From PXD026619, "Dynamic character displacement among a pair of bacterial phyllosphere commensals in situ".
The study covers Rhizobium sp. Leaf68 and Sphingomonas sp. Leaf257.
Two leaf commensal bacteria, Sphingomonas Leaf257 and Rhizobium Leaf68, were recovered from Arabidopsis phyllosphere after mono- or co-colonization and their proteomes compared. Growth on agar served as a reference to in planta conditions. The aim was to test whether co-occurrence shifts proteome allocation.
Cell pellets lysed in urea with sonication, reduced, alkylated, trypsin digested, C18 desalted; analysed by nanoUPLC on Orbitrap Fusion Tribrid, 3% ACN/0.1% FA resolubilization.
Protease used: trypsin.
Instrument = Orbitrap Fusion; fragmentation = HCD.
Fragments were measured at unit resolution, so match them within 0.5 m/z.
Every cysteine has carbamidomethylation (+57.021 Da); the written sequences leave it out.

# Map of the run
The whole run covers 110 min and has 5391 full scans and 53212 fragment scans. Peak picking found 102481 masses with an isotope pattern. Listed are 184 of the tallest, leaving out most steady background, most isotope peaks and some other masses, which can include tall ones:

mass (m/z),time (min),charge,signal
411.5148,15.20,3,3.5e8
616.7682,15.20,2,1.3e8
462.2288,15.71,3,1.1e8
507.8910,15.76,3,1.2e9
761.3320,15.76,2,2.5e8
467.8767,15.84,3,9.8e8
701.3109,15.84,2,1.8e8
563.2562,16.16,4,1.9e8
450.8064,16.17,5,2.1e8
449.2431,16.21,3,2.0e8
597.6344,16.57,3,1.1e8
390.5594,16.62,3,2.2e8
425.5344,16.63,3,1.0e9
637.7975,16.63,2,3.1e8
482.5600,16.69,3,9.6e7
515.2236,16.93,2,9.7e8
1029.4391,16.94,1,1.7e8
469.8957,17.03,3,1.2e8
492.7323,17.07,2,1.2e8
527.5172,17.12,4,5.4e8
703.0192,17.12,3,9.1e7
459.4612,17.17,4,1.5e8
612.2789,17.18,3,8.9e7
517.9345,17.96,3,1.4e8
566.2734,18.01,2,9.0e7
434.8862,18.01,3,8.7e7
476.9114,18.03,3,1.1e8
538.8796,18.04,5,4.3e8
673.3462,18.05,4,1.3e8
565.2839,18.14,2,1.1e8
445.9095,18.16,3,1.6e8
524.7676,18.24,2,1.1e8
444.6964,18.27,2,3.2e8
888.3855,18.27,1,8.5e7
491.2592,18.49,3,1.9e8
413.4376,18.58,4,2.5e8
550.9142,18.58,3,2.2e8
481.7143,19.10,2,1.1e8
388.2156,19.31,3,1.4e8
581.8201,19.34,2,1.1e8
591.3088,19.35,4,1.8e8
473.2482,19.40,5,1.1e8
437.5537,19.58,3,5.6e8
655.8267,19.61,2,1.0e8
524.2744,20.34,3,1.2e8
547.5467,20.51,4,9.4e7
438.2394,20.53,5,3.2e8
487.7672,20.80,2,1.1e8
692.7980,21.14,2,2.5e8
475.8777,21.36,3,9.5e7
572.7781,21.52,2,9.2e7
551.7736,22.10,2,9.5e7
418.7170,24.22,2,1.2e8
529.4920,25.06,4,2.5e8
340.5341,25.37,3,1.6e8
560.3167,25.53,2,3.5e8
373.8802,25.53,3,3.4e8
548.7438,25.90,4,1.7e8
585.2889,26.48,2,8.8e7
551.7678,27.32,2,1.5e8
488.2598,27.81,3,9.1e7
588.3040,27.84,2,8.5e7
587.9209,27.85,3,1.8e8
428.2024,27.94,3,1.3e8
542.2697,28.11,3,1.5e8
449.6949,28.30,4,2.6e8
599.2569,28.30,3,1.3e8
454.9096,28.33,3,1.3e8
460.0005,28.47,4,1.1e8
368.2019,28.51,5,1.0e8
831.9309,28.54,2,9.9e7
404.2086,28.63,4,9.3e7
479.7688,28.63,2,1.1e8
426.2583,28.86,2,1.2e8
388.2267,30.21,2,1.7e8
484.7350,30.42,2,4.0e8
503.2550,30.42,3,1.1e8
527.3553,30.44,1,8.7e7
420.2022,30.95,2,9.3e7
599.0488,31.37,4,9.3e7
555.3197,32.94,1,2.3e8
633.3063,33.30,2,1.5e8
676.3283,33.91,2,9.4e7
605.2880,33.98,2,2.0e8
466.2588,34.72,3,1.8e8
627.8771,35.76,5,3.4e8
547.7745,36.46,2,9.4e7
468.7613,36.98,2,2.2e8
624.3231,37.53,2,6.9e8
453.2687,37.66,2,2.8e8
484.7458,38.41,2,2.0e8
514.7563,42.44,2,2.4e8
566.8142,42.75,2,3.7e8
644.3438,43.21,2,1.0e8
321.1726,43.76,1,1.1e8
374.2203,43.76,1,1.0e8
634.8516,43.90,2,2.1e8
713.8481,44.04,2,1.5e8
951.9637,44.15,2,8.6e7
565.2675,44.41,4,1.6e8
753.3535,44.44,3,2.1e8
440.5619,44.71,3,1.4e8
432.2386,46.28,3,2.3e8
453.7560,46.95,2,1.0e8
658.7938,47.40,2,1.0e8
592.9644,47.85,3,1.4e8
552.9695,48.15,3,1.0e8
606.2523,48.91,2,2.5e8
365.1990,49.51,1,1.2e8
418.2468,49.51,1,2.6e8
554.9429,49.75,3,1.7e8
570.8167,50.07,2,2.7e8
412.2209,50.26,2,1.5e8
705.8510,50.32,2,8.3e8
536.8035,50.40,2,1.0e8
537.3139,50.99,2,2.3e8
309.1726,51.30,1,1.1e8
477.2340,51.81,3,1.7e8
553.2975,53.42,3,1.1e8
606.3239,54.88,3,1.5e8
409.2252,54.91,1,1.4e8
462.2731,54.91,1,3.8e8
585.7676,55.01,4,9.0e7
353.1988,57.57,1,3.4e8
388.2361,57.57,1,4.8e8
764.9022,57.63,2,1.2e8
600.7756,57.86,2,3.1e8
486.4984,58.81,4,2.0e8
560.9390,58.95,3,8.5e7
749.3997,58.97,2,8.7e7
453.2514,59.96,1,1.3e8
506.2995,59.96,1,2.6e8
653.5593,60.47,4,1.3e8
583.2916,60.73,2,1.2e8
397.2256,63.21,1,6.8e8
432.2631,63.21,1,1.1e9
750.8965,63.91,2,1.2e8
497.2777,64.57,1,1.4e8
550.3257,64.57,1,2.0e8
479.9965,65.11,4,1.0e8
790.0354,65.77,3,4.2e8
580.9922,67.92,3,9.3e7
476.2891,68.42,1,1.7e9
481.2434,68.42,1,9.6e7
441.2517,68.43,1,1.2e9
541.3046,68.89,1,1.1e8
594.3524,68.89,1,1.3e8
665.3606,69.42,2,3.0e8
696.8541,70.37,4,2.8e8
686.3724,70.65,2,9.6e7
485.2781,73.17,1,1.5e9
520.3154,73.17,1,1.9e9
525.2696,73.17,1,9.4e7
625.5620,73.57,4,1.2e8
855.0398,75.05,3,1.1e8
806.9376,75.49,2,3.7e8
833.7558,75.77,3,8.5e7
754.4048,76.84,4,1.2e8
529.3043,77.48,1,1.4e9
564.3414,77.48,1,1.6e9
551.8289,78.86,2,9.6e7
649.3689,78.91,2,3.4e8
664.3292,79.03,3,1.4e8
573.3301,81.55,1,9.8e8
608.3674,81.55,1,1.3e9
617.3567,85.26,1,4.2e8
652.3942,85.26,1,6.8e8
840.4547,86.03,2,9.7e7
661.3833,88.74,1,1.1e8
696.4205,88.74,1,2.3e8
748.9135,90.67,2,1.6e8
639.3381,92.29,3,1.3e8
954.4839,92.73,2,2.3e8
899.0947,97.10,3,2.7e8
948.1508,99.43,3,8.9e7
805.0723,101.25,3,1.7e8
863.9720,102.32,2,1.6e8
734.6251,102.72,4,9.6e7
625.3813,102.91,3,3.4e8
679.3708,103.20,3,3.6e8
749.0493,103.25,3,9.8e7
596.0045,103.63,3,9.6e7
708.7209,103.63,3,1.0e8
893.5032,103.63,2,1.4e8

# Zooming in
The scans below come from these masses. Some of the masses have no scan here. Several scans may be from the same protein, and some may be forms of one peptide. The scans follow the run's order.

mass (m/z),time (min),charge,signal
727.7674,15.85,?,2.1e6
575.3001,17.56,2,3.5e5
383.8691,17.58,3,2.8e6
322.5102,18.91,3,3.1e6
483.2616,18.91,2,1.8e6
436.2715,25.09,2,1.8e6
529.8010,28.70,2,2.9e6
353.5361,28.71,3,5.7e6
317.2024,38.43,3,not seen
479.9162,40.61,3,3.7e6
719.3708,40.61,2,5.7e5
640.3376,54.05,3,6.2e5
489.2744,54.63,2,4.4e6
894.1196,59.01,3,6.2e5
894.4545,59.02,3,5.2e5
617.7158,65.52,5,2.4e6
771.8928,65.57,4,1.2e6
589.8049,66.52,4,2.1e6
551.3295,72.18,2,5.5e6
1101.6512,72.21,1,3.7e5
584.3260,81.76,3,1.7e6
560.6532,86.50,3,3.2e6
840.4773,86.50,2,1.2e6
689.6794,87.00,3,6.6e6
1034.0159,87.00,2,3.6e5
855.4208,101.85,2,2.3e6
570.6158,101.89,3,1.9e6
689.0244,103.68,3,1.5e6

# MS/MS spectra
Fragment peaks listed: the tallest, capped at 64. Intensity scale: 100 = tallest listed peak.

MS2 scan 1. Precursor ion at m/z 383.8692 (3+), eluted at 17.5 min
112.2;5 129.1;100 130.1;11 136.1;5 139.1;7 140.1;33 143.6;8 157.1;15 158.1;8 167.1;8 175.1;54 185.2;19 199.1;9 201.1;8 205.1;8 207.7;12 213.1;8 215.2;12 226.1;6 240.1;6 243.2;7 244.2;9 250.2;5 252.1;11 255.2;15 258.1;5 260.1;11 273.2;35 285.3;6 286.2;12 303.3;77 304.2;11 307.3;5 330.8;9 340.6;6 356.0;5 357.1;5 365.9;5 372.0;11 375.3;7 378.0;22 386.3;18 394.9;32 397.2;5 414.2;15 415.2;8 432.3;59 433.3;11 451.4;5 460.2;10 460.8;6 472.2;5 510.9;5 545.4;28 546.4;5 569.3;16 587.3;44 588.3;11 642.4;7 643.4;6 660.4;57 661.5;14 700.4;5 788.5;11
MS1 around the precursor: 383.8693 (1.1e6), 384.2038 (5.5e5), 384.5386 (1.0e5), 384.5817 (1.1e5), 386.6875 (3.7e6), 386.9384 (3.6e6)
Call: ETMKDLEKR - 0.99
Peak labels:
* 157.1 = y1-H2O
* 175.1 = y1
* 213.1 = b2-H2O
* 273.2 = y4++
* 285.3 = y2-H2O
* 286.2 = y2-NH3
* 303.3 = y2
* 330.8 = y5++
* 378.0 = precursor-H2O+++
* 394.9 = y6++
* 414.2 = y3-H2O
* 432.3 = y3
* 433.3 = y3 isotope
* 460.2 = y7++
* 472.2 = b4-H2O
* 510.9 = y8++
* 545.4 = y4
* 546.4 = y4 isotope
* 587.3 = b5-H2O
* 588.3 = b5-H2O isotope
* 642.4 = y5-H2O
* 660.4 = y5
* 661.5 = y5 isotope
* 700.4 = b6-H2O
* 788.5 = y6

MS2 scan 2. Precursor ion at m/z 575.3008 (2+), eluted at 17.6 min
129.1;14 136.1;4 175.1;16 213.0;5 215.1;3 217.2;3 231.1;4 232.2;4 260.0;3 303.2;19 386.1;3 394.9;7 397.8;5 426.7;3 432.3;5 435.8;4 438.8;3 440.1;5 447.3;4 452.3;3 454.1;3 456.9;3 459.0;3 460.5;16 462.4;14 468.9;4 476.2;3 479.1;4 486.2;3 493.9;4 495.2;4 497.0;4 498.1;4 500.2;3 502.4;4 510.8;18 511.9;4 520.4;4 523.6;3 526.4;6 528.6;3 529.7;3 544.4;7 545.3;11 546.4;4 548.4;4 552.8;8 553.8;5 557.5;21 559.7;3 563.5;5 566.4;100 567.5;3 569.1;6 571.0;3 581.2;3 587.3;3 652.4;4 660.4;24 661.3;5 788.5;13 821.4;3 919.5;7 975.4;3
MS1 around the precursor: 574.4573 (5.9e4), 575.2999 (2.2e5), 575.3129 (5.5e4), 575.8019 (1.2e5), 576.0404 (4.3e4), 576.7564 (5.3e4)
Same neutral mass as scan 1, in a different charge state and at about the same time. Recurring here: that scan's y1, y2, y3, y4, y5, y6, y7++ and y8++.
Call: ETMKDLEKR - 0.99
Peak labels:
* 175.1 = y1
* 213.0 = b2-H2O
* 231.1 = b2
* 303.2 = y2
* 432.3 = y3
* 460.5 = y7++
* 510.8 = y8++
* 545.3 = y4
* 546.4 = y4 isotope
* 566.4 = precursor-H2O++
* 587.3 = b5-H2O
* 660.4 = y5
* 661.3 = y5 isotope
* 788.5 = y6
* 919.5 = y7

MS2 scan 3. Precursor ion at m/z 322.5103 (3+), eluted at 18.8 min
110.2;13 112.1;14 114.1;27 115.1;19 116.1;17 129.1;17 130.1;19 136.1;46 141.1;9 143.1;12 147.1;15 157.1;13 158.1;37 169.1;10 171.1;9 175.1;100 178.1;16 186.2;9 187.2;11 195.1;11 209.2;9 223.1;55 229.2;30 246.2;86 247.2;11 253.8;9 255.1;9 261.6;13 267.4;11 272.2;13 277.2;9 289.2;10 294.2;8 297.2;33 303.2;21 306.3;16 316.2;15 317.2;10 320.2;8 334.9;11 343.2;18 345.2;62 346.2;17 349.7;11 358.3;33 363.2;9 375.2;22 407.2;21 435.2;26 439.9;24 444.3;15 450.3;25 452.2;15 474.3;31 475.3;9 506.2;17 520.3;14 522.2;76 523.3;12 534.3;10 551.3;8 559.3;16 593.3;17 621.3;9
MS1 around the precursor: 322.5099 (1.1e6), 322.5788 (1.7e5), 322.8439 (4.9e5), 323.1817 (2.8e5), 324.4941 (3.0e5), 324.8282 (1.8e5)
Call: SYRDVVAR - 0.99
Peak labels:
* 136.1 = imm(Y)
* 157.1 = y1-H2O
* 158.1 = y1-NH3
* 175.1 = y1
* 223.1 = a2 or y4++
* 229.2 = y2-NH3
* 246.2 = y2
* 261.6 = b4++
* 345.2 = y3
* 358.3 = y6++
* 407.2 = b3
* 439.9 = y7++
* 444.3 = y4
* 522.2 = b4
* 523.3 = b4 isotope
* 559.3 = y5
* 621.3 = b5

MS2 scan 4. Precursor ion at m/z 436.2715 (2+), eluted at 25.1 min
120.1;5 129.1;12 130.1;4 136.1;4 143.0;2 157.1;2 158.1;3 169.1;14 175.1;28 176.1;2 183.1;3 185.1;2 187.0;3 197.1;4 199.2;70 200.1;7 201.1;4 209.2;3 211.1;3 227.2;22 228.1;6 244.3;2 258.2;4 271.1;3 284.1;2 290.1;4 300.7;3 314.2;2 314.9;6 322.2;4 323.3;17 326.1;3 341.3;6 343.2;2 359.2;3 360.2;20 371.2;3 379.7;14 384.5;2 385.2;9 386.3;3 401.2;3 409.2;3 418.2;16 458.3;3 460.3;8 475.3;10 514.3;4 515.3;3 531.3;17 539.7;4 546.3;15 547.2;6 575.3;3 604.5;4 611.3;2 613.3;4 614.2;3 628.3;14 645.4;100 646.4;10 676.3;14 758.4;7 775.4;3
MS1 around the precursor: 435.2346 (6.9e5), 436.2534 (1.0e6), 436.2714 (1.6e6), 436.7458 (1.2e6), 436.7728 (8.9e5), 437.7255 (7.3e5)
Call: LINIKDR - 0.95
Peak labels:
* 157.1 = y1-H2O
* 158.1 = y1-NH3
* 175.1 = y1
* 199.2 = a2
* 209.2 = b2-H2O
* 227.2 = b2
* 290.1 = y2
* 323.3 = b3-H2O
* 341.3 = b3
* 379.7 = y6++
* 401.2 = y3-NH3
* 418.2 = y3
* 514.3 = y4-NH3
* 531.3 = y4
* 628.3 = y5-NH3
* 645.4 = y5
* 646.4 = y5 isotope
* 758.4 = y6

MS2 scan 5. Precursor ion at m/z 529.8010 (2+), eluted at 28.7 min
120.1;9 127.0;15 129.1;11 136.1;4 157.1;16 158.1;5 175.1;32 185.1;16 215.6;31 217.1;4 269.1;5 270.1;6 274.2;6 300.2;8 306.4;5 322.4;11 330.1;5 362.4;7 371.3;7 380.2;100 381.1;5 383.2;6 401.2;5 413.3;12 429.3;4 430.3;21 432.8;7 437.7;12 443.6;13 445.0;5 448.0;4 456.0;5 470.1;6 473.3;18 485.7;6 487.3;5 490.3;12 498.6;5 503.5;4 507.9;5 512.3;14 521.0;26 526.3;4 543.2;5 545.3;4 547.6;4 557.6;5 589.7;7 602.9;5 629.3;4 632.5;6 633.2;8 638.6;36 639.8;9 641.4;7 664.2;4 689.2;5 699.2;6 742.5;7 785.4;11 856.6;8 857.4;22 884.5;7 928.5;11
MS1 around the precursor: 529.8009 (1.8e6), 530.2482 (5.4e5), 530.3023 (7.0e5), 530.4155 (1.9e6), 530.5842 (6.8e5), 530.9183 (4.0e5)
Call: LADTLDRVR - 0.99
Peak labels:
* 157.1 = a2 or y1-H2O
* 175.1 = y1
* 185.1 = b2
* 274.2 = y2
* 300.2 = b3
* 380.2 = y6++
* 383.2 = b4-H2O
* 401.2 = b4
* 413.3 = y3-NH3
* 430.3 = y3
* 437.7 = y7++
* 473.3 = y8++
* 521.0 = precursor-H2O++
* 545.3 = y4
* 629.3 = b6
* 641.4 = y5-NH3
* 742.5 = y6-NH3
* 785.4 = b7
* 857.4 = y7-NH3
* 884.5 = b8
* 928.5 = y8-NH3

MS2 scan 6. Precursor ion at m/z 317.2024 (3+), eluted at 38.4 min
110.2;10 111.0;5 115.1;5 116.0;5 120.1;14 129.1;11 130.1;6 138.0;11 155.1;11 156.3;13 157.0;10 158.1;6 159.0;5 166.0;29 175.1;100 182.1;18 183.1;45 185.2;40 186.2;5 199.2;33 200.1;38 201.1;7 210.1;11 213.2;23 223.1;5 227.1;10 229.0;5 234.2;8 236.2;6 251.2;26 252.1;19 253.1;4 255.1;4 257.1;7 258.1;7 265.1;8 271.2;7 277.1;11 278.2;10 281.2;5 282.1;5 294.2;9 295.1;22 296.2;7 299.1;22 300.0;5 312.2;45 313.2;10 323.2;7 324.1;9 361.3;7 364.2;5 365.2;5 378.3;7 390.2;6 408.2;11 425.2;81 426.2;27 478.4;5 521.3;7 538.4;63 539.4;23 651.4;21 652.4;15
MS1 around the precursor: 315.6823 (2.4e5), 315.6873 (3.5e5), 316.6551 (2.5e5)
Call: AQVLILHR - 0.95
Peak labels:
* 175.1 = y1
* 182.1 = b2-H2O
* 183.1 = b2-NH3
* 200.1 = b2
* 213.2 = y3++
* 271.2 = a3
* 281.2 = b3-H2O
* 295.1 = y2-NH3
* 299.1 = b3
* 312.2 = y2
* 408.2 = y3-NH3
* 425.2 = y3
* 426.2 = y3 isotope
* 521.3 = y4-NH3
* 538.4 = y4
* 539.4 = y4 isotope
* 651.4 = y5

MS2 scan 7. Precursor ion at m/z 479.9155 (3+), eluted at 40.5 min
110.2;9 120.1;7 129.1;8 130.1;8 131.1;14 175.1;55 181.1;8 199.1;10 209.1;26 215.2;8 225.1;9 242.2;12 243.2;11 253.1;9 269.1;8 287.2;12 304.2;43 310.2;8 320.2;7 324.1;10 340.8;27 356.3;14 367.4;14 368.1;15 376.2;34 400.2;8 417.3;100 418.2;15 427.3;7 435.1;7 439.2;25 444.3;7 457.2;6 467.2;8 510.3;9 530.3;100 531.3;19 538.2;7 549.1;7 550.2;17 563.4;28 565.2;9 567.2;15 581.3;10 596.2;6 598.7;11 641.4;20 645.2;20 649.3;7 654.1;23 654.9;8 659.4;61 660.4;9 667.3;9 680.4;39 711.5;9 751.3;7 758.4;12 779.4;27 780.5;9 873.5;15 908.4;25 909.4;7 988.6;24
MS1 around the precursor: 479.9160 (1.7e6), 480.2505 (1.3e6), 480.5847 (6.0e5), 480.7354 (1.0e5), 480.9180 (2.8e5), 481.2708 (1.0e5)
Call: LQAHDDVEIIER - 0.99
Peak labels:
* 110.2 = imm(H)
* 175.1 = y1
* 209.1 = y3++
* 225.1 = b2-NH3
* 242.2 = b2
* 287.2 = y2-NH3
* 304.2 = y2
* 340.8 = b6++
* 376.2 = y9+++
* 400.2 = y3-NH3
* 417.3 = y3
* 418.2 = y3 isotope
* 530.3 = y4
* 531.3 = y4 isotope
* 563.4 = y9++
* 565.2 = b5
* 598.7 = y10++
* 641.4 = y5-H2O
* 659.4 = y5
* 660.4 = y5 isotope
* 680.4 = b6
* 758.4 = y6
* 779.4 = b7
* 780.5 = b7 isotope
* 873.5 = y7
* 908.4 = b8
* 909.4 = b8 isotope
* 988.6 = y8

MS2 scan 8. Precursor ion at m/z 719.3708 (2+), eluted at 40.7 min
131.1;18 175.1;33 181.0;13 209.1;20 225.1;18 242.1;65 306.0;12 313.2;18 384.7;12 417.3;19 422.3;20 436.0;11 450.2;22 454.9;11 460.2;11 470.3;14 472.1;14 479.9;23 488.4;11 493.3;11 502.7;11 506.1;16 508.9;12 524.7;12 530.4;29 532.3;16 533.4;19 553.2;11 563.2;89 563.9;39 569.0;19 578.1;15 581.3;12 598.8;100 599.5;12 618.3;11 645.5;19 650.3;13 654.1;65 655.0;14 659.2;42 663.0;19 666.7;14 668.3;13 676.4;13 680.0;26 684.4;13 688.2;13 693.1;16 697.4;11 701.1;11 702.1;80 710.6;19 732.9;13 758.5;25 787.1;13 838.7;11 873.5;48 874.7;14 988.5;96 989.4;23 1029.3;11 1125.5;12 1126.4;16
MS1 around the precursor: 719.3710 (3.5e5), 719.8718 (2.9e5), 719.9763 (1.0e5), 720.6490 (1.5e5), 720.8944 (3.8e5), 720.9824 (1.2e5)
The same neutral mass as scan 7, at another charge and at about the same time. Shared peaks include scan 7's y3, y4, y5, y6, y7, y8, y9++ and y10++.
Call: LQAHDDVEIIER - 0.99
Peak labels:
* 175.1 = y1
* 225.1 = b2-NH3
* 242.1 = b2
* 313.2 = b3
* 417.3 = y3
* 422.3 = a4
* 450.2 = b4
* 530.4 = y4
* 563.2 = y9++
* 598.8 = y10++
* 659.2 = y5
* 663.0 = y11++
* 710.6 = precursor-H2O++
* 758.5 = y6
* 873.5 = y7
* 988.5 = y8
* 989.4 = y8 isotope
* 1125.5 = y9

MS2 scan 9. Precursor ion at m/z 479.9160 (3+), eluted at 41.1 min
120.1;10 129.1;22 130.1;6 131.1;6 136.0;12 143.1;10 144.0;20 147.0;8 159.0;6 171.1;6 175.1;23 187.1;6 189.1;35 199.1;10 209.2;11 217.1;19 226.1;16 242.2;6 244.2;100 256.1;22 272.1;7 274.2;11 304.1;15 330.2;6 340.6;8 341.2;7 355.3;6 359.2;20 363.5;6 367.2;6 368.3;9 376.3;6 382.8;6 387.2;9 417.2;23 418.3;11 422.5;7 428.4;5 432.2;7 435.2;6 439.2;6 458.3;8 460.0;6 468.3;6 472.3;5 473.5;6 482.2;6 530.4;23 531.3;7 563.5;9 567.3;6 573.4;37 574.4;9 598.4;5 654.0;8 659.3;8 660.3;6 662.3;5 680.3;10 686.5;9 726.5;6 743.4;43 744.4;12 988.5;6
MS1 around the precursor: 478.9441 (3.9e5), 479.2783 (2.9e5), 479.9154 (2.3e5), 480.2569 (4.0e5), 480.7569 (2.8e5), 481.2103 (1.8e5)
The same neutral mass as scan 8, at another charge and at about the same time. Recurring here: scan 8's b2, y1, y3, y4, y5, y8 and y9++.
Call: LQAHDDVEIIER - 0.99
Peak labels:
* 175.1 = y1
* 209.2 = y3++
* 242.2 = b2
* 304.1 = y2
* 330.2 = y5++
* 340.6 = b6++
* 417.2 = y3
* 432.2 = b4-H2O
* 530.4 = y4
* 531.3 = y4 isotope
* 563.5 = y9++
* 654.0 = y11-H2O++
* 659.3 = y5
* 662.3 = b6-H2O
* 680.3 = b6
* 988.5 = y8

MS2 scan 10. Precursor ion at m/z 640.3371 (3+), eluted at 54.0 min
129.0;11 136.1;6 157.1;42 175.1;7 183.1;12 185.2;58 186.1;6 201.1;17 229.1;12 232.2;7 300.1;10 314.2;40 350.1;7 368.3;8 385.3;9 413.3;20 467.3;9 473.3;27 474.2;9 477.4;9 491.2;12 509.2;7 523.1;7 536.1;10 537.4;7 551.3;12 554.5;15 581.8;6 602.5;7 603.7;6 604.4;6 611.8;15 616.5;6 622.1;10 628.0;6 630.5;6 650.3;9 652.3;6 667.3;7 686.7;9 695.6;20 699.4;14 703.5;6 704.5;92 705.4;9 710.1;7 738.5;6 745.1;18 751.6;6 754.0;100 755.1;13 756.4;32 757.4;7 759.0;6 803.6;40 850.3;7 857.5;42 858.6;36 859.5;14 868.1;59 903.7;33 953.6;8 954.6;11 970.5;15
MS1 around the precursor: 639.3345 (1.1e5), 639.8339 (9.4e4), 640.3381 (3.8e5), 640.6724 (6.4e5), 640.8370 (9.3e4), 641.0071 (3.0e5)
Call: LAEVVGQDHLTGPEGAIGR - 0.99
Peak labels:
* 157.1 = a2 or y1-H2O
* 175.1 = y1
* 185.2 = b2
* 232.2 = y2
* 314.2 = b3
* 385.3 = a4
* 413.3 = b4
* 473.3 = y5
* 474.2 = y5 isotope
* 536.1 = y16+++
* 551.3 = b6-H2O
* 554.5 = y11++
* 611.8 = y12++
* 650.3 = b13-H2O++
* 699.4 = y7
* 704.5 = y14++
* 738.5 = y8-H2O
* 745.1 = y15-H2O++
* 754.0 = y15++
* 756.4 = y8
* 757.4 = y8 isotope
* 803.6 = y16++
* 857.5 = y9
* 868.1 = y17++
* 903.7 = y18++
* 970.5 = y10

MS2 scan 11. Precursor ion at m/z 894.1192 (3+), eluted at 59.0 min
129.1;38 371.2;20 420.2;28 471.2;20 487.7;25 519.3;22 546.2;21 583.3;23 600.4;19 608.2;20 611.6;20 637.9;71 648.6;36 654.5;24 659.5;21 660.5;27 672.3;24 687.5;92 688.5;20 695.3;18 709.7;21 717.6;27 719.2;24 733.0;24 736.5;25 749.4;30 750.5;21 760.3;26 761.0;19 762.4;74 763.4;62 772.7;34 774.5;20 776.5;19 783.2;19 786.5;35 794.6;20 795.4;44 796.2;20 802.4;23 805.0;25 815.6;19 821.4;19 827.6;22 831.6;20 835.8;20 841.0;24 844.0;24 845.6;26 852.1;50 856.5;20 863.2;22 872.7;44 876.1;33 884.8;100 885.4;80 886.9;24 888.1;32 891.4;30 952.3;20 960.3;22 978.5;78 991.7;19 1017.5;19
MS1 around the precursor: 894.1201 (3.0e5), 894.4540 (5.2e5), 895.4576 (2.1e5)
Call: LKEVLAEHAPDAVTDLSEGGEVASSR - 0.98
Peak labels:
* 371.2 = b3
* 420.2 = y4
* 519.3 = y5
* 546.2 = y11++
* 637.9 = b12++
* 654.5 = b6 or y13++
* 687.5 = b13++
* 762.4 = y8
* 786.5 = b15-H2O++
* 795.4 = b15++
* 845.6 = y17++
* 852.1 = b16++
* 888.1 = precursor-H2O+++
* 891.4 = y9
* 960.3 = b18++
* 978.5 = y10
* 991.7 = b9

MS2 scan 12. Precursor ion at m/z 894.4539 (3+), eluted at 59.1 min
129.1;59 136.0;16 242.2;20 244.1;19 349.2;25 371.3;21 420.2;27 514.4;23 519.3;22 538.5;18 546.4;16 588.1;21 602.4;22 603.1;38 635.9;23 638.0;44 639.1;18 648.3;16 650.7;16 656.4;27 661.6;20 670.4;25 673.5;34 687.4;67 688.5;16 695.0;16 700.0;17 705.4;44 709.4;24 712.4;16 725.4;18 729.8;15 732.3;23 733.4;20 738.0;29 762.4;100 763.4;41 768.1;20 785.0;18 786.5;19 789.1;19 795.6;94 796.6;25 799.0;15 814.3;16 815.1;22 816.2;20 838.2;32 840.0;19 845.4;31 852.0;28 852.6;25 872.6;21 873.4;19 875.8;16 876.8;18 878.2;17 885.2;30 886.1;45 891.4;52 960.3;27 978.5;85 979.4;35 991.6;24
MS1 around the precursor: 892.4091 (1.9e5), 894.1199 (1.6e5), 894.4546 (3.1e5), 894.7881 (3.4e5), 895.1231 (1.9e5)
Call: LKEVLAEHAPDAVTDLSEGGEVASSR as its M+1 isotope - 0.99
Peak labels:
* 242.2 = b2
* 349.2 = y3
* 371.3 = b3
* 420.2 = y4
* 519.3 = y5
* 546.4 = y11++
* 602.4 = b11++
* 638.0 = b12++
* 648.3 = y6
* 687.4 = b13++
* 705.4 = y7
* 738.0 = b14++ or y22+++
* 762.4 = y8
* 763.4 = y8 isotope
* 786.5 = b15-H2O++
* 795.6 = b15++
* 845.4 = y17++
* 852.0 = b16++
* 891.4 = y9
* 960.3 = b18++
* 978.5 = y10
* 979.4 = y10 isotope
* 991.6 = b9

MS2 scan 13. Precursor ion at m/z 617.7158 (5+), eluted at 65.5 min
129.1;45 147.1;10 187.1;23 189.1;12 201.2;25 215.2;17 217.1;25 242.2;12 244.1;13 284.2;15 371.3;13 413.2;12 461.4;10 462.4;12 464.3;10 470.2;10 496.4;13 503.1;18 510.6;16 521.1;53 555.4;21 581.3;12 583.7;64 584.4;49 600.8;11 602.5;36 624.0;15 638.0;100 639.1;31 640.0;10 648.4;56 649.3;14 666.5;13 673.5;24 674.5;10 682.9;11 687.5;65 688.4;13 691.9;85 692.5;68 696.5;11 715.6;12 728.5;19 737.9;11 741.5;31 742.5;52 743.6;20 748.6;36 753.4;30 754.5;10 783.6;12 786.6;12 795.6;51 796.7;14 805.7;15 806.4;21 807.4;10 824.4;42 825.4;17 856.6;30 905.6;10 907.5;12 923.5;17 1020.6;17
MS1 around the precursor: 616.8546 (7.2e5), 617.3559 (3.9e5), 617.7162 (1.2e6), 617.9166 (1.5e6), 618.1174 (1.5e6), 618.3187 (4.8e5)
Relative to scan 11, this peptide measures about 404.21 Da heavier. The peaks in common include scan 11's b3, b12++, b13++ and b15++. Shifted by that mass, divided by the ion's charge: scan 11's y4 to 824.4 (y7 here), y5 to 923.5 (y8 here), y11++ to 748.6 (y14++ here).
Call: LKEVLAEHAPDAVTDLSEGGEVASSRFEK - 0.99
Peak labels:
* 129.1 = y1-H2O
* 147.1 = y1
* 242.2 = b2
* 371.3 = b3
* 462.4 = y8++
* 470.2 = b4
* 496.4 = b9++
* 555.4 = y10++ or a5
* 602.5 = b11++
* 638.0 = b12++
* 648.4 = y12++ or y5-H2O
* 666.5 = y5
* 687.5 = b13++
* 691.9 = y13++
* 737.9 = b14++
* 748.6 = y14++
* 753.4 = y6
* 754.5 = y6 isotope
* 783.6 = b7
* 786.6 = b15-H2O++
* 795.6 = b15++
* 824.4 = y7
* 825.4 = y7 isotope
* 856.6 = y16++
* 923.5 = y8

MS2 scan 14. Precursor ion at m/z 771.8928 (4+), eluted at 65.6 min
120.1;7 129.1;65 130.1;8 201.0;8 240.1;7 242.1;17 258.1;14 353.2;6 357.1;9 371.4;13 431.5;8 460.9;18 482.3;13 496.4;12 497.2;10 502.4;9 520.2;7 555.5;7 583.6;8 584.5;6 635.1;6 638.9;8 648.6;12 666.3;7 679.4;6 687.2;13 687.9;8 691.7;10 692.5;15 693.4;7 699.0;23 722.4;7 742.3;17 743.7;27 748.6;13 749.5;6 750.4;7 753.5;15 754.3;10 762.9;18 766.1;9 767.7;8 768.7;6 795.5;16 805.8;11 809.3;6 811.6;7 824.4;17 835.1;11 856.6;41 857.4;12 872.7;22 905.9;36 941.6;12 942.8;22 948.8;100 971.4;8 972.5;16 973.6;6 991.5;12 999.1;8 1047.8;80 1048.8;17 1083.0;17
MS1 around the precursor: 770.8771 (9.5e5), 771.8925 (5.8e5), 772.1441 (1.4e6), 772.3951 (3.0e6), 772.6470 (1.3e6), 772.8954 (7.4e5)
Same neutral mass as scan 13, in a different charge state and at about the same time. The peaks in common include that scan's b3, b9++, b15++, y5, y6, y7, y14++ and y16++.
Call: LKEVLAEHAPDAVTDLSEGGEVASSRFEK - 0.99
Peak labels:
* 120.1 = imm(F)
* 129.1 = y1-H2O
* 242.1 = b2
* 258.1 = y2-H2O
* 353.2 = b3-H2O
* 371.4 = b3
* 460.9 = b8++
* 496.4 = b9++
* 666.3 = y5
* 699.0 = y20+++
* 748.6 = y14++
* 753.5 = y6
* 767.7 = precursor-H2O++++
* 795.5 = b15++
* 824.4 = y7
* 835.1 = y24+++
* 856.6 = y16++
* 872.7 = y25+++
* 905.9 = y17++ or y26+++
* 941.6 = y18++
* 948.8 = y27+++
* 991.5 = b9
* 999.1 = y19++
* 1047.8 = y20++
* 1083.0 = y21++

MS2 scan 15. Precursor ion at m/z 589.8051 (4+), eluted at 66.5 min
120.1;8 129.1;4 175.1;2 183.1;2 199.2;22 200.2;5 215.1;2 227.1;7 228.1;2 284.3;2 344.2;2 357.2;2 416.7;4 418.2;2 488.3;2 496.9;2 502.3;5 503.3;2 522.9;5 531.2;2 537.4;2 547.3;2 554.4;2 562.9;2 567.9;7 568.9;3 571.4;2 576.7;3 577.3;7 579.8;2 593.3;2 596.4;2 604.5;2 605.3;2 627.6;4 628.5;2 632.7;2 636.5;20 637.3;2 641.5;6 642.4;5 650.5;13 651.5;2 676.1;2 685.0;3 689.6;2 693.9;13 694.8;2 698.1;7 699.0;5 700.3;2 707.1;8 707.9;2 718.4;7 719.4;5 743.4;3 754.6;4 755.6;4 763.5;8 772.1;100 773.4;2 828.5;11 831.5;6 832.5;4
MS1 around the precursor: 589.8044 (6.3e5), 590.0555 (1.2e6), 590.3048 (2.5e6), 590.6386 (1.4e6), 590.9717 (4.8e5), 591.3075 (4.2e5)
Call: QVKPHTN(+0.98)GECFLLLESGAQVK - 0.80; or Q(+0.98)VKPHTNGECFLLLESGAQVK - 0.05
Peak labels, assuming the first:
* 120.1 = imm(F)
* 129.1 = y1-H2O
* 502.3 = y5
* 503.3 = y5 isotope
* 650.5 = b11++
* 700.3 = y7-H2O
* 707.1 = b12++
* 718.4 = y7
* 763.5 = b13++
* 831.5 = y8
* 832.5 = y8 isotope

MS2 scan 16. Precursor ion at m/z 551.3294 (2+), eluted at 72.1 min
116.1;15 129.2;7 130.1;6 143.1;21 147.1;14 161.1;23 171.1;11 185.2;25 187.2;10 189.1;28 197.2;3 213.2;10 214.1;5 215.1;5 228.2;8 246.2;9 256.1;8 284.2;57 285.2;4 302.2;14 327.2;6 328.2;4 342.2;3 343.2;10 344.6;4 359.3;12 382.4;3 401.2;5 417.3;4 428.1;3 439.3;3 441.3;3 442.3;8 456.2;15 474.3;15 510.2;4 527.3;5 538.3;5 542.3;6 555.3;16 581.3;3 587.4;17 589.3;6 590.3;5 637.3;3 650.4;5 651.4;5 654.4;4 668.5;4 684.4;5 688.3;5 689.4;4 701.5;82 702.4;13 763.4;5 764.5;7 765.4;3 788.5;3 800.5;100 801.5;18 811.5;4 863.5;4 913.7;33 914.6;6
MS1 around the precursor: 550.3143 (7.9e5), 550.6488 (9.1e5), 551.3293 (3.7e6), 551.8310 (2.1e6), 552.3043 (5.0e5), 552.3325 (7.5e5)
Call: STIVNLDLVK - 0.99
Peak labels:
* 129.2 = y1-H2O
* 147.1 = y1
* 161.1 = a2
* 171.1 = b2-H2O
* 189.1 = b2
* 228.2 = y2-H2O
* 246.2 = y2
* 284.2 = b3-H2O
* 302.2 = b3
* 359.3 = y3
* 401.2 = b4
* 456.2 = y4-H2O
* 474.3 = y4
* 587.4 = y5
* 684.4 = y6-NH3
* 701.5 = y6
* 702.4 = y6 isotope
* 800.5 = y7
* 801.5 = y7 isotope
* 913.7 = y8
* 914.6 = y8 isotope

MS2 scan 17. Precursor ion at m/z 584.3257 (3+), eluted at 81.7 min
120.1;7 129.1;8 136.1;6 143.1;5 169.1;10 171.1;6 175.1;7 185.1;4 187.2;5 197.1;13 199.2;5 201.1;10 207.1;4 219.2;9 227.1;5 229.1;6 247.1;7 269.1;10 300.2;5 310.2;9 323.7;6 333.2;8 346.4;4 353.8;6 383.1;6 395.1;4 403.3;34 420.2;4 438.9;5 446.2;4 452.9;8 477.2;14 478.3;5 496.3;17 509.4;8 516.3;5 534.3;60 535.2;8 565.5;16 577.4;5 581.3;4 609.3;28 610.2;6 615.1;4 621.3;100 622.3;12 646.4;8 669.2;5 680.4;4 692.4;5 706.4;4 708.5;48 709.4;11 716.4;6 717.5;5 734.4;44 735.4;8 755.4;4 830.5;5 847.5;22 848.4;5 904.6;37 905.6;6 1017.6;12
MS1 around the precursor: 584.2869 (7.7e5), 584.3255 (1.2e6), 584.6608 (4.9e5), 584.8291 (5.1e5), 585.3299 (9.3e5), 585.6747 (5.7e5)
Call: no confident match

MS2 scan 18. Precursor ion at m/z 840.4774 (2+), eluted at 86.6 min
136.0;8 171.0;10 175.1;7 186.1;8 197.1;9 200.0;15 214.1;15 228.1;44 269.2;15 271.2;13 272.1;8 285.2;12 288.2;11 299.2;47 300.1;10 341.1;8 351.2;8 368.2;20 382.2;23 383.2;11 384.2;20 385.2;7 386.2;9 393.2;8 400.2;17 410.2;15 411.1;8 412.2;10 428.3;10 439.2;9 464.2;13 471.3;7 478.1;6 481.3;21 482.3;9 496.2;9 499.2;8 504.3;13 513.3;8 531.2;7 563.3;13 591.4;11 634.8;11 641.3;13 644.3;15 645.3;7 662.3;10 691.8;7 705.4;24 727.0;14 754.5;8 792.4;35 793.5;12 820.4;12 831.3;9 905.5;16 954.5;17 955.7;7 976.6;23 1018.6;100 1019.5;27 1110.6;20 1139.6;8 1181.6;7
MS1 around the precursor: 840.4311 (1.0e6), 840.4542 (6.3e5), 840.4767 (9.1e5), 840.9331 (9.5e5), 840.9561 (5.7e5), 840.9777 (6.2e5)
Call: NLALSAGVSLLHSEIR - 0.99
Peak labels:
* 175.1 = y1
* 228.1 = b2
* 271.2 = a3 or y2-NH3
* 288.2 = y2
* 299.2 = b3
* 384.2 = a4
* 400.2 = y3-NH3
* 412.2 = b4
* 471.3 = a5
* 478.1 = y8++
* 481.3 = b5-H2O
* 499.2 = b5
* 504.3 = y4
* 591.4 = y11++
* 641.3 = y5
* 727.0 = y14++
* 754.5 = y6
* 954.5 = y8
* 955.7 = y8 isotope
* 1110.6 = y10
* 1181.6 = y11

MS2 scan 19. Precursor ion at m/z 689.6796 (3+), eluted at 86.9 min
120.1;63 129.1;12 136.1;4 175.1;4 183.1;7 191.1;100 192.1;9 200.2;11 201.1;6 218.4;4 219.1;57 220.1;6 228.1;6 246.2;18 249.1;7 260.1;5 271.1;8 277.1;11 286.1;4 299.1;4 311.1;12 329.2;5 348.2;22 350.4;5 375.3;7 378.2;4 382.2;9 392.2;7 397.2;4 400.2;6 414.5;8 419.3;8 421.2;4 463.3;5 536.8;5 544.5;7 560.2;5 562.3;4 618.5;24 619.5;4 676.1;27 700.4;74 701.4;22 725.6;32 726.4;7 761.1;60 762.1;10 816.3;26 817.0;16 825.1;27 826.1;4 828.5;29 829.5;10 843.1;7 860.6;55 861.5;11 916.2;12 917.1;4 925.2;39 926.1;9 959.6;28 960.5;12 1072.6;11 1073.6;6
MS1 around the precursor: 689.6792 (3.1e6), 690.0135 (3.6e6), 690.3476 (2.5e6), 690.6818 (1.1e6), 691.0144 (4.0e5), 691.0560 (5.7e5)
Call: AFEAQAVDYLMKPVEEAR - 0.99
Peak labels:
* 120.1 = imm(F)
* 136.1 = imm(Y)
* 175.1 = y1
* 191.1 = a2
* 219.1 = b2
* 228.1 = y2-H2O
* 246.2 = y2
* 348.2 = b3
* 375.3 = y3
* 419.3 = b4
* 536.8 = y9++
* 618.5 = y10++
* 676.1 = y11++
* 700.4 = y6
* 701.4 = y6 isotope
* 725.6 = y12++
* 761.1 = y13++
* 825.1 = y14++
* 828.5 = y7
* 829.5 = y7 isotope
* 860.6 = y15++
* 916.2 = y16-H2O++
* 925.2 = y16++
* 959.6 = y8
* 960.5 = y8 isotope
* 1072.6 = y9
* 1073.6 = y9 isotope

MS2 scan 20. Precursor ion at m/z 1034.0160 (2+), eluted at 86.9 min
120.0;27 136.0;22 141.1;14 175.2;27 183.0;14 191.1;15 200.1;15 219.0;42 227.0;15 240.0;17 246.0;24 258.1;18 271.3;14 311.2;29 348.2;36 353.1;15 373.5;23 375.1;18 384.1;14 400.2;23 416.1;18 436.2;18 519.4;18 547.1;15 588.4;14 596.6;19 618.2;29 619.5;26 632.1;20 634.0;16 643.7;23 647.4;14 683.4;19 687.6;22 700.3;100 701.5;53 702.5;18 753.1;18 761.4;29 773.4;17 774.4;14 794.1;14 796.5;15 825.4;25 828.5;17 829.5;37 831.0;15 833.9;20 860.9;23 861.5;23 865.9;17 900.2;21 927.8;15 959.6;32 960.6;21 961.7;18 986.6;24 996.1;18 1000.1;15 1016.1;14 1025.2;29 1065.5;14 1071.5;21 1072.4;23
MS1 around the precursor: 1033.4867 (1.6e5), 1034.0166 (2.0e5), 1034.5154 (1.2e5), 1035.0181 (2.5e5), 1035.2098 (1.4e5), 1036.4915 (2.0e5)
The same neutral mass as scan 19, in a different charge state and at about the same time. Shared peaks include that scan's b3, y1, y2, y3, y6, y7, y8 and y9.
Call: AFEAQAVDYLMKPVEEAR - 0.99
Peak labels:
* 120.0 = imm(F)
* 136.0 = imm(Y)
* 175.2 = y1
* 191.1 = a2
* 219.0 = b2
* 246.0 = y2
* 348.2 = b3
* 375.1 = y3
* 547.1 = b5
* 618.2 = b6
* 700.3 = y6
* 701.5 = y6 isotope
* 828.5 = y7
* 959.6 = y8
* 960.6 = y8 isotope
* 1025.2 = precursor-H2O++
* 1072.4 = y9

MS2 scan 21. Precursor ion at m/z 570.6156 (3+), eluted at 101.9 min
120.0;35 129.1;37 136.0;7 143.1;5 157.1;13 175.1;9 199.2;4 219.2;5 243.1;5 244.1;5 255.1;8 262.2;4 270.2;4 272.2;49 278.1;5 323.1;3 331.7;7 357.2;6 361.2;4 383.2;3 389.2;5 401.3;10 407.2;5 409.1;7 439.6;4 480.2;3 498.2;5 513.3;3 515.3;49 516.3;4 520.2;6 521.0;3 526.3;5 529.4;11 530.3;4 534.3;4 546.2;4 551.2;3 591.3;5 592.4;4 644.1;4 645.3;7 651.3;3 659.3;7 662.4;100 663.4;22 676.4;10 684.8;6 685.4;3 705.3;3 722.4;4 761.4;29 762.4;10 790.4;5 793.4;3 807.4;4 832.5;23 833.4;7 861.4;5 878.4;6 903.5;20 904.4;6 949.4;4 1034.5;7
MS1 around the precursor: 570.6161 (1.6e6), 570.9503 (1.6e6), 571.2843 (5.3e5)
Call: GVIENYMAAVFNEPR - 0.99
Peak labels:
* 120.0 = imm(F)
* 129.1 = a2
* 136.0 = imm(Y)
* 157.1 = b2
* 175.1 = y1
* 255.1 = y2-NH3
* 270.2 = b3
* 272.2 = y2
* 331.7 = y5++
* 401.3 = y3
* 498.2 = y4-NH3
* 513.3 = b5
* 515.3 = y4
* 516.3 = y4 isotope
* 645.3 = y5-NH3
* 659.3 = b6-NH3
* 662.4 = y5
* 663.4 = y5 isotope
* 676.4 = b6
* 761.4 = y6
* 762.4 = y6 isotope
* 790.4 = b7-NH3
* 807.4 = b7
* 832.5 = y7
* 833.4 = y7 isotope
* 861.4 = b8-NH3
* 878.4 = b8
* 903.5 = y8
* 904.4 = y8 isotope
* 949.4 = b9
* 1034.5 = y9

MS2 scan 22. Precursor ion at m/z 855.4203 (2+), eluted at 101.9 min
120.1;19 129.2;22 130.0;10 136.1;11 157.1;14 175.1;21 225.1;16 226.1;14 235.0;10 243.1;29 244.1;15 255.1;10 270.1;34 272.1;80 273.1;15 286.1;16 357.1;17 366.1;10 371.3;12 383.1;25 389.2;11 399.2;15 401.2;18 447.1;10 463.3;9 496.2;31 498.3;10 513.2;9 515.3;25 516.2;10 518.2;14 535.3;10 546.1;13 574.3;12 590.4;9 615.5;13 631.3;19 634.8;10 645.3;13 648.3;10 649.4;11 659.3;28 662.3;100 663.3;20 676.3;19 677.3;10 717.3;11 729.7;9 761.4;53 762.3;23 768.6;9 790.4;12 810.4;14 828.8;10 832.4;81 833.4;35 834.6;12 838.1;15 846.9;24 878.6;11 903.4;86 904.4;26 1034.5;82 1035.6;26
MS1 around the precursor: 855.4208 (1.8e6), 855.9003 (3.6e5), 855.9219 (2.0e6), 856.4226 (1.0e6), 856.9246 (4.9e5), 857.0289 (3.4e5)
Same neutral mass as scan 21, at another charge and at about the same time. Recurring here: scan 21's y2, y3, y4, y5, y6, y7, y8 and y9.
Call: GVIENYMAAVFNEPR - 0.99
Peak labels:
* 120.1 = imm(F)
* 129.2 = a2
* 136.1 = imm(Y)
* 157.1 = b2
* 175.1 = y1
* 255.1 = y2-NH3
* 270.1 = b3
* 272.1 = y2
* 371.3 = a4
* 399.2 = b4
* 401.2 = y3
* 496.2 = b5-NH3
* 513.2 = b5
* 515.3 = y4
* 516.2 = y4 isotope
* 648.3 = a6
* 659.3 = b6-NH3
* 662.3 = y5
* 663.3 = y5 isotope
* 676.3 = b6
* 677.3 = b6 isotope
* 761.4 = y6
* 762.3 = y6 isotope
* 790.4 = b7-NH3
* 832.4 = y7
* 833.4 = y7 isotope
* 903.4 = y8
* 904.4 = y8 isotope
* 1034.5 = y9
* 1035.6 = y9 isotope

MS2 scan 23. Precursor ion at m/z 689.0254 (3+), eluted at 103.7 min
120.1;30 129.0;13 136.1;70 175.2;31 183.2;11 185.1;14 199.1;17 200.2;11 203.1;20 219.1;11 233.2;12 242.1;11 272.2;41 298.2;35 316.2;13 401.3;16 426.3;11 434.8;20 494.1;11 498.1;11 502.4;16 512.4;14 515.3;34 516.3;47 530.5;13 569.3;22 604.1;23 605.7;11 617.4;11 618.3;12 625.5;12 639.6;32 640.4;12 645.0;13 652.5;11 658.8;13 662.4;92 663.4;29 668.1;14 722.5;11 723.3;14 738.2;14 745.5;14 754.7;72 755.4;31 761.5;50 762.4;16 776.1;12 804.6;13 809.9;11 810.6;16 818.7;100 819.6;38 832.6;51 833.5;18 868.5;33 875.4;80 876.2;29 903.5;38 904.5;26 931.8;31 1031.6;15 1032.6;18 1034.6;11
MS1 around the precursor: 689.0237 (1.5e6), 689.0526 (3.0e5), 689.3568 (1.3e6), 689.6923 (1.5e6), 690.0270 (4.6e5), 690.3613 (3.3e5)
Against scan 22, this peptide measures about 355.23 Da heavier. Recurring here: scan 22's y2, y3, y4, y5, y6, y7, y8 and y9. Shifted by that mass: that scan's b2 to 512.4 (b5 here), b3 to 625.5 (b6 here), b5 to 868.5 (b8 here), b6 to 1031.6 (b9 here).
Call: NLKGVIENYMAAVFNEPR - 0.99
Peak labels:
* 120.1 = imm(F)
* 136.1 = imm(Y)
* 175.2 = y1
* 272.2 = y2
* 401.3 = y3
* 434.8 = b8++
* 512.4 = b5
* 515.3 = y4
* 516.3 = b9++
* 617.4 = b11++
* 625.5 = b6
* 662.4 = y5
* 663.4 = y5 isotope
* 761.5 = y6
* 762.4 = y6 isotope
* 776.1 = b14++
* 832.6 = y7
* 833.5 = y7 isotope
* 868.5 = b8
* 903.5 = y8
* 904.5 = y8 isotope
* 1031.6 = b9
* 1034.6 = y9

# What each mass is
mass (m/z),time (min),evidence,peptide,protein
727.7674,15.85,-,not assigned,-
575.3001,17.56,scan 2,ETMKDLEKR,LytTR family DNA-binding domain-containing protein (A0ABU5LUU1)
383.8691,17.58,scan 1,ETMKDLEKR,LytTR family DNA-binding domain-containing protein (A0ABU5LUU1)
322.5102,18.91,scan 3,SYRDVVAR,LytTR family DNA-binding domain-containing protein (A0ABU5LUU1)
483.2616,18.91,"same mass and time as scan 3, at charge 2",SYRDVVAR,LytTR family DNA-binding domain-containing protein (A0ABU5LUU1)
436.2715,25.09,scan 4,LINIKDR,LytTR family DNA-binding domain-containing protein (A0ABU5LUU1)
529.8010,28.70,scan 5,LADTLDRVR,LytTR family DNA-binding domain-containing protein (A0ABU5LUU1)
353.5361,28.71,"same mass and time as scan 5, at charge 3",LADTLDRVR,LytTR family DNA-binding domain-containing protein (A0ABU5LUU1)
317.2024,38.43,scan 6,AQVLILHR,Replication-associated recombination protein A (A0ABU5LKZ4)
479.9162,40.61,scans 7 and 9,LQAHDDVEIIER,LytTR family DNA-binding domain-containing protein (A0ABU5LUU1)
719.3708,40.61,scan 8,LQAHDDVEIIER,LytTR family DNA-binding domain-containing protein (A0ABU5LUU1)
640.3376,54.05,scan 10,LAEVVGQDHLTGPEGAIGR,Replication-associated recombination protein A (A0ABU5LKZ4)
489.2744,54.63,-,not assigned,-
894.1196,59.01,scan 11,LKEVLAEHAPDAVTDLSEGGEVASSR,LytTR family DNA-binding domain-containing protein (A0ABU5LUU1)
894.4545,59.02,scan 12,LKEVLAEHAPDAVTDLSEGGEVASSR as its M+1 isotope,LytTR family DNA-binding domain-containing protein (A0ABU5LUU1)
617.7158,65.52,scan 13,LKEVLAEHAPDAVTDLSEGGEVASSRFEK,LytTR family DNA-binding domain-containing protein (A0ABU5LUU1)
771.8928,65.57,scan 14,LKEVLAEHAPDAVTDLSEGGEVASSRFEK,LytTR family DNA-binding domain-containing protein (A0ABU5LUU1)
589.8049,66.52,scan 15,QVKPHTN(+0.98)GECFLLLESGAQVK (site uncertain),LytTR family DNA-binding domain-containing protein (A0ABU5LUU1)
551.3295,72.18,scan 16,STIVNLDLVK,LytTR family DNA-binding domain-containing protein (A0ABU5LUU1)
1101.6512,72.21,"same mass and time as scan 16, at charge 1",STIVNLDLVK,LytTR family DNA-binding domain-containing protein (A0ABU5LUU1)
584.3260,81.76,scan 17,not assigned,-
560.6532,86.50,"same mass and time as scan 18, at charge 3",NLALSAGVSLLHSEIR,TonB-dependent receptor (A0A7Y7USK9)
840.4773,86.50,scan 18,NLALSAGVSLLHSEIR,TonB-dependent receptor (A0A7Y7USK9)
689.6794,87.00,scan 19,AFEAQAVDYLMKPVEEAR,LytTR family DNA-binding domain-containing protein (A0ABU5LUU1)
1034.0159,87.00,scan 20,AFEAQAVDYLMKPVEEAR,LytTR family DNA-binding domain-containing protein (A0ABU5LUU1)
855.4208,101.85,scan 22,GVIENYMAAVFNEPR,TonB-dependent receptor (A0A7Y7USK9)
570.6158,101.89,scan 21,GVIENYMAAVFNEPR,TonB-dependent receptor (A0A7Y7USK9)
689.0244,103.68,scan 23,NLKGVIENYMAAVFNEPR,TonB-dependent receptor (A0A7Y7USK9)

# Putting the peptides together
- Scans 1, 2, 3, 4, 5, 7, 8, 9, 11, 12, 13, 14, 15, 16, 19 and 20: 10 peptides of LytTR family DNA-binding domain-containing protein (N4G62_15740, A0ABU5LUU1, Sphingomonas sanguinis). These scans cover residues 22-33, 91-117, 132-167, 201-209, 221-251 and 255-262 of its 265 residues.
- Scans 6 and 10: 2 peptides of Replication-associated recombination protein A (N4G62_00960, A0ABU5LKZ4, Sphingomonas sanguinis). These scans cover residues 32-50 and 164-171 of its 446 residues.
- Scans 18, 21, 22 and 23: 3 peptides of TonB-dependent receptor (HKX05_15570, A0A7Y7USK9, Sphingomonas sanguinis). These scans cover residues 605-620 and 744-761 of its 772 residues.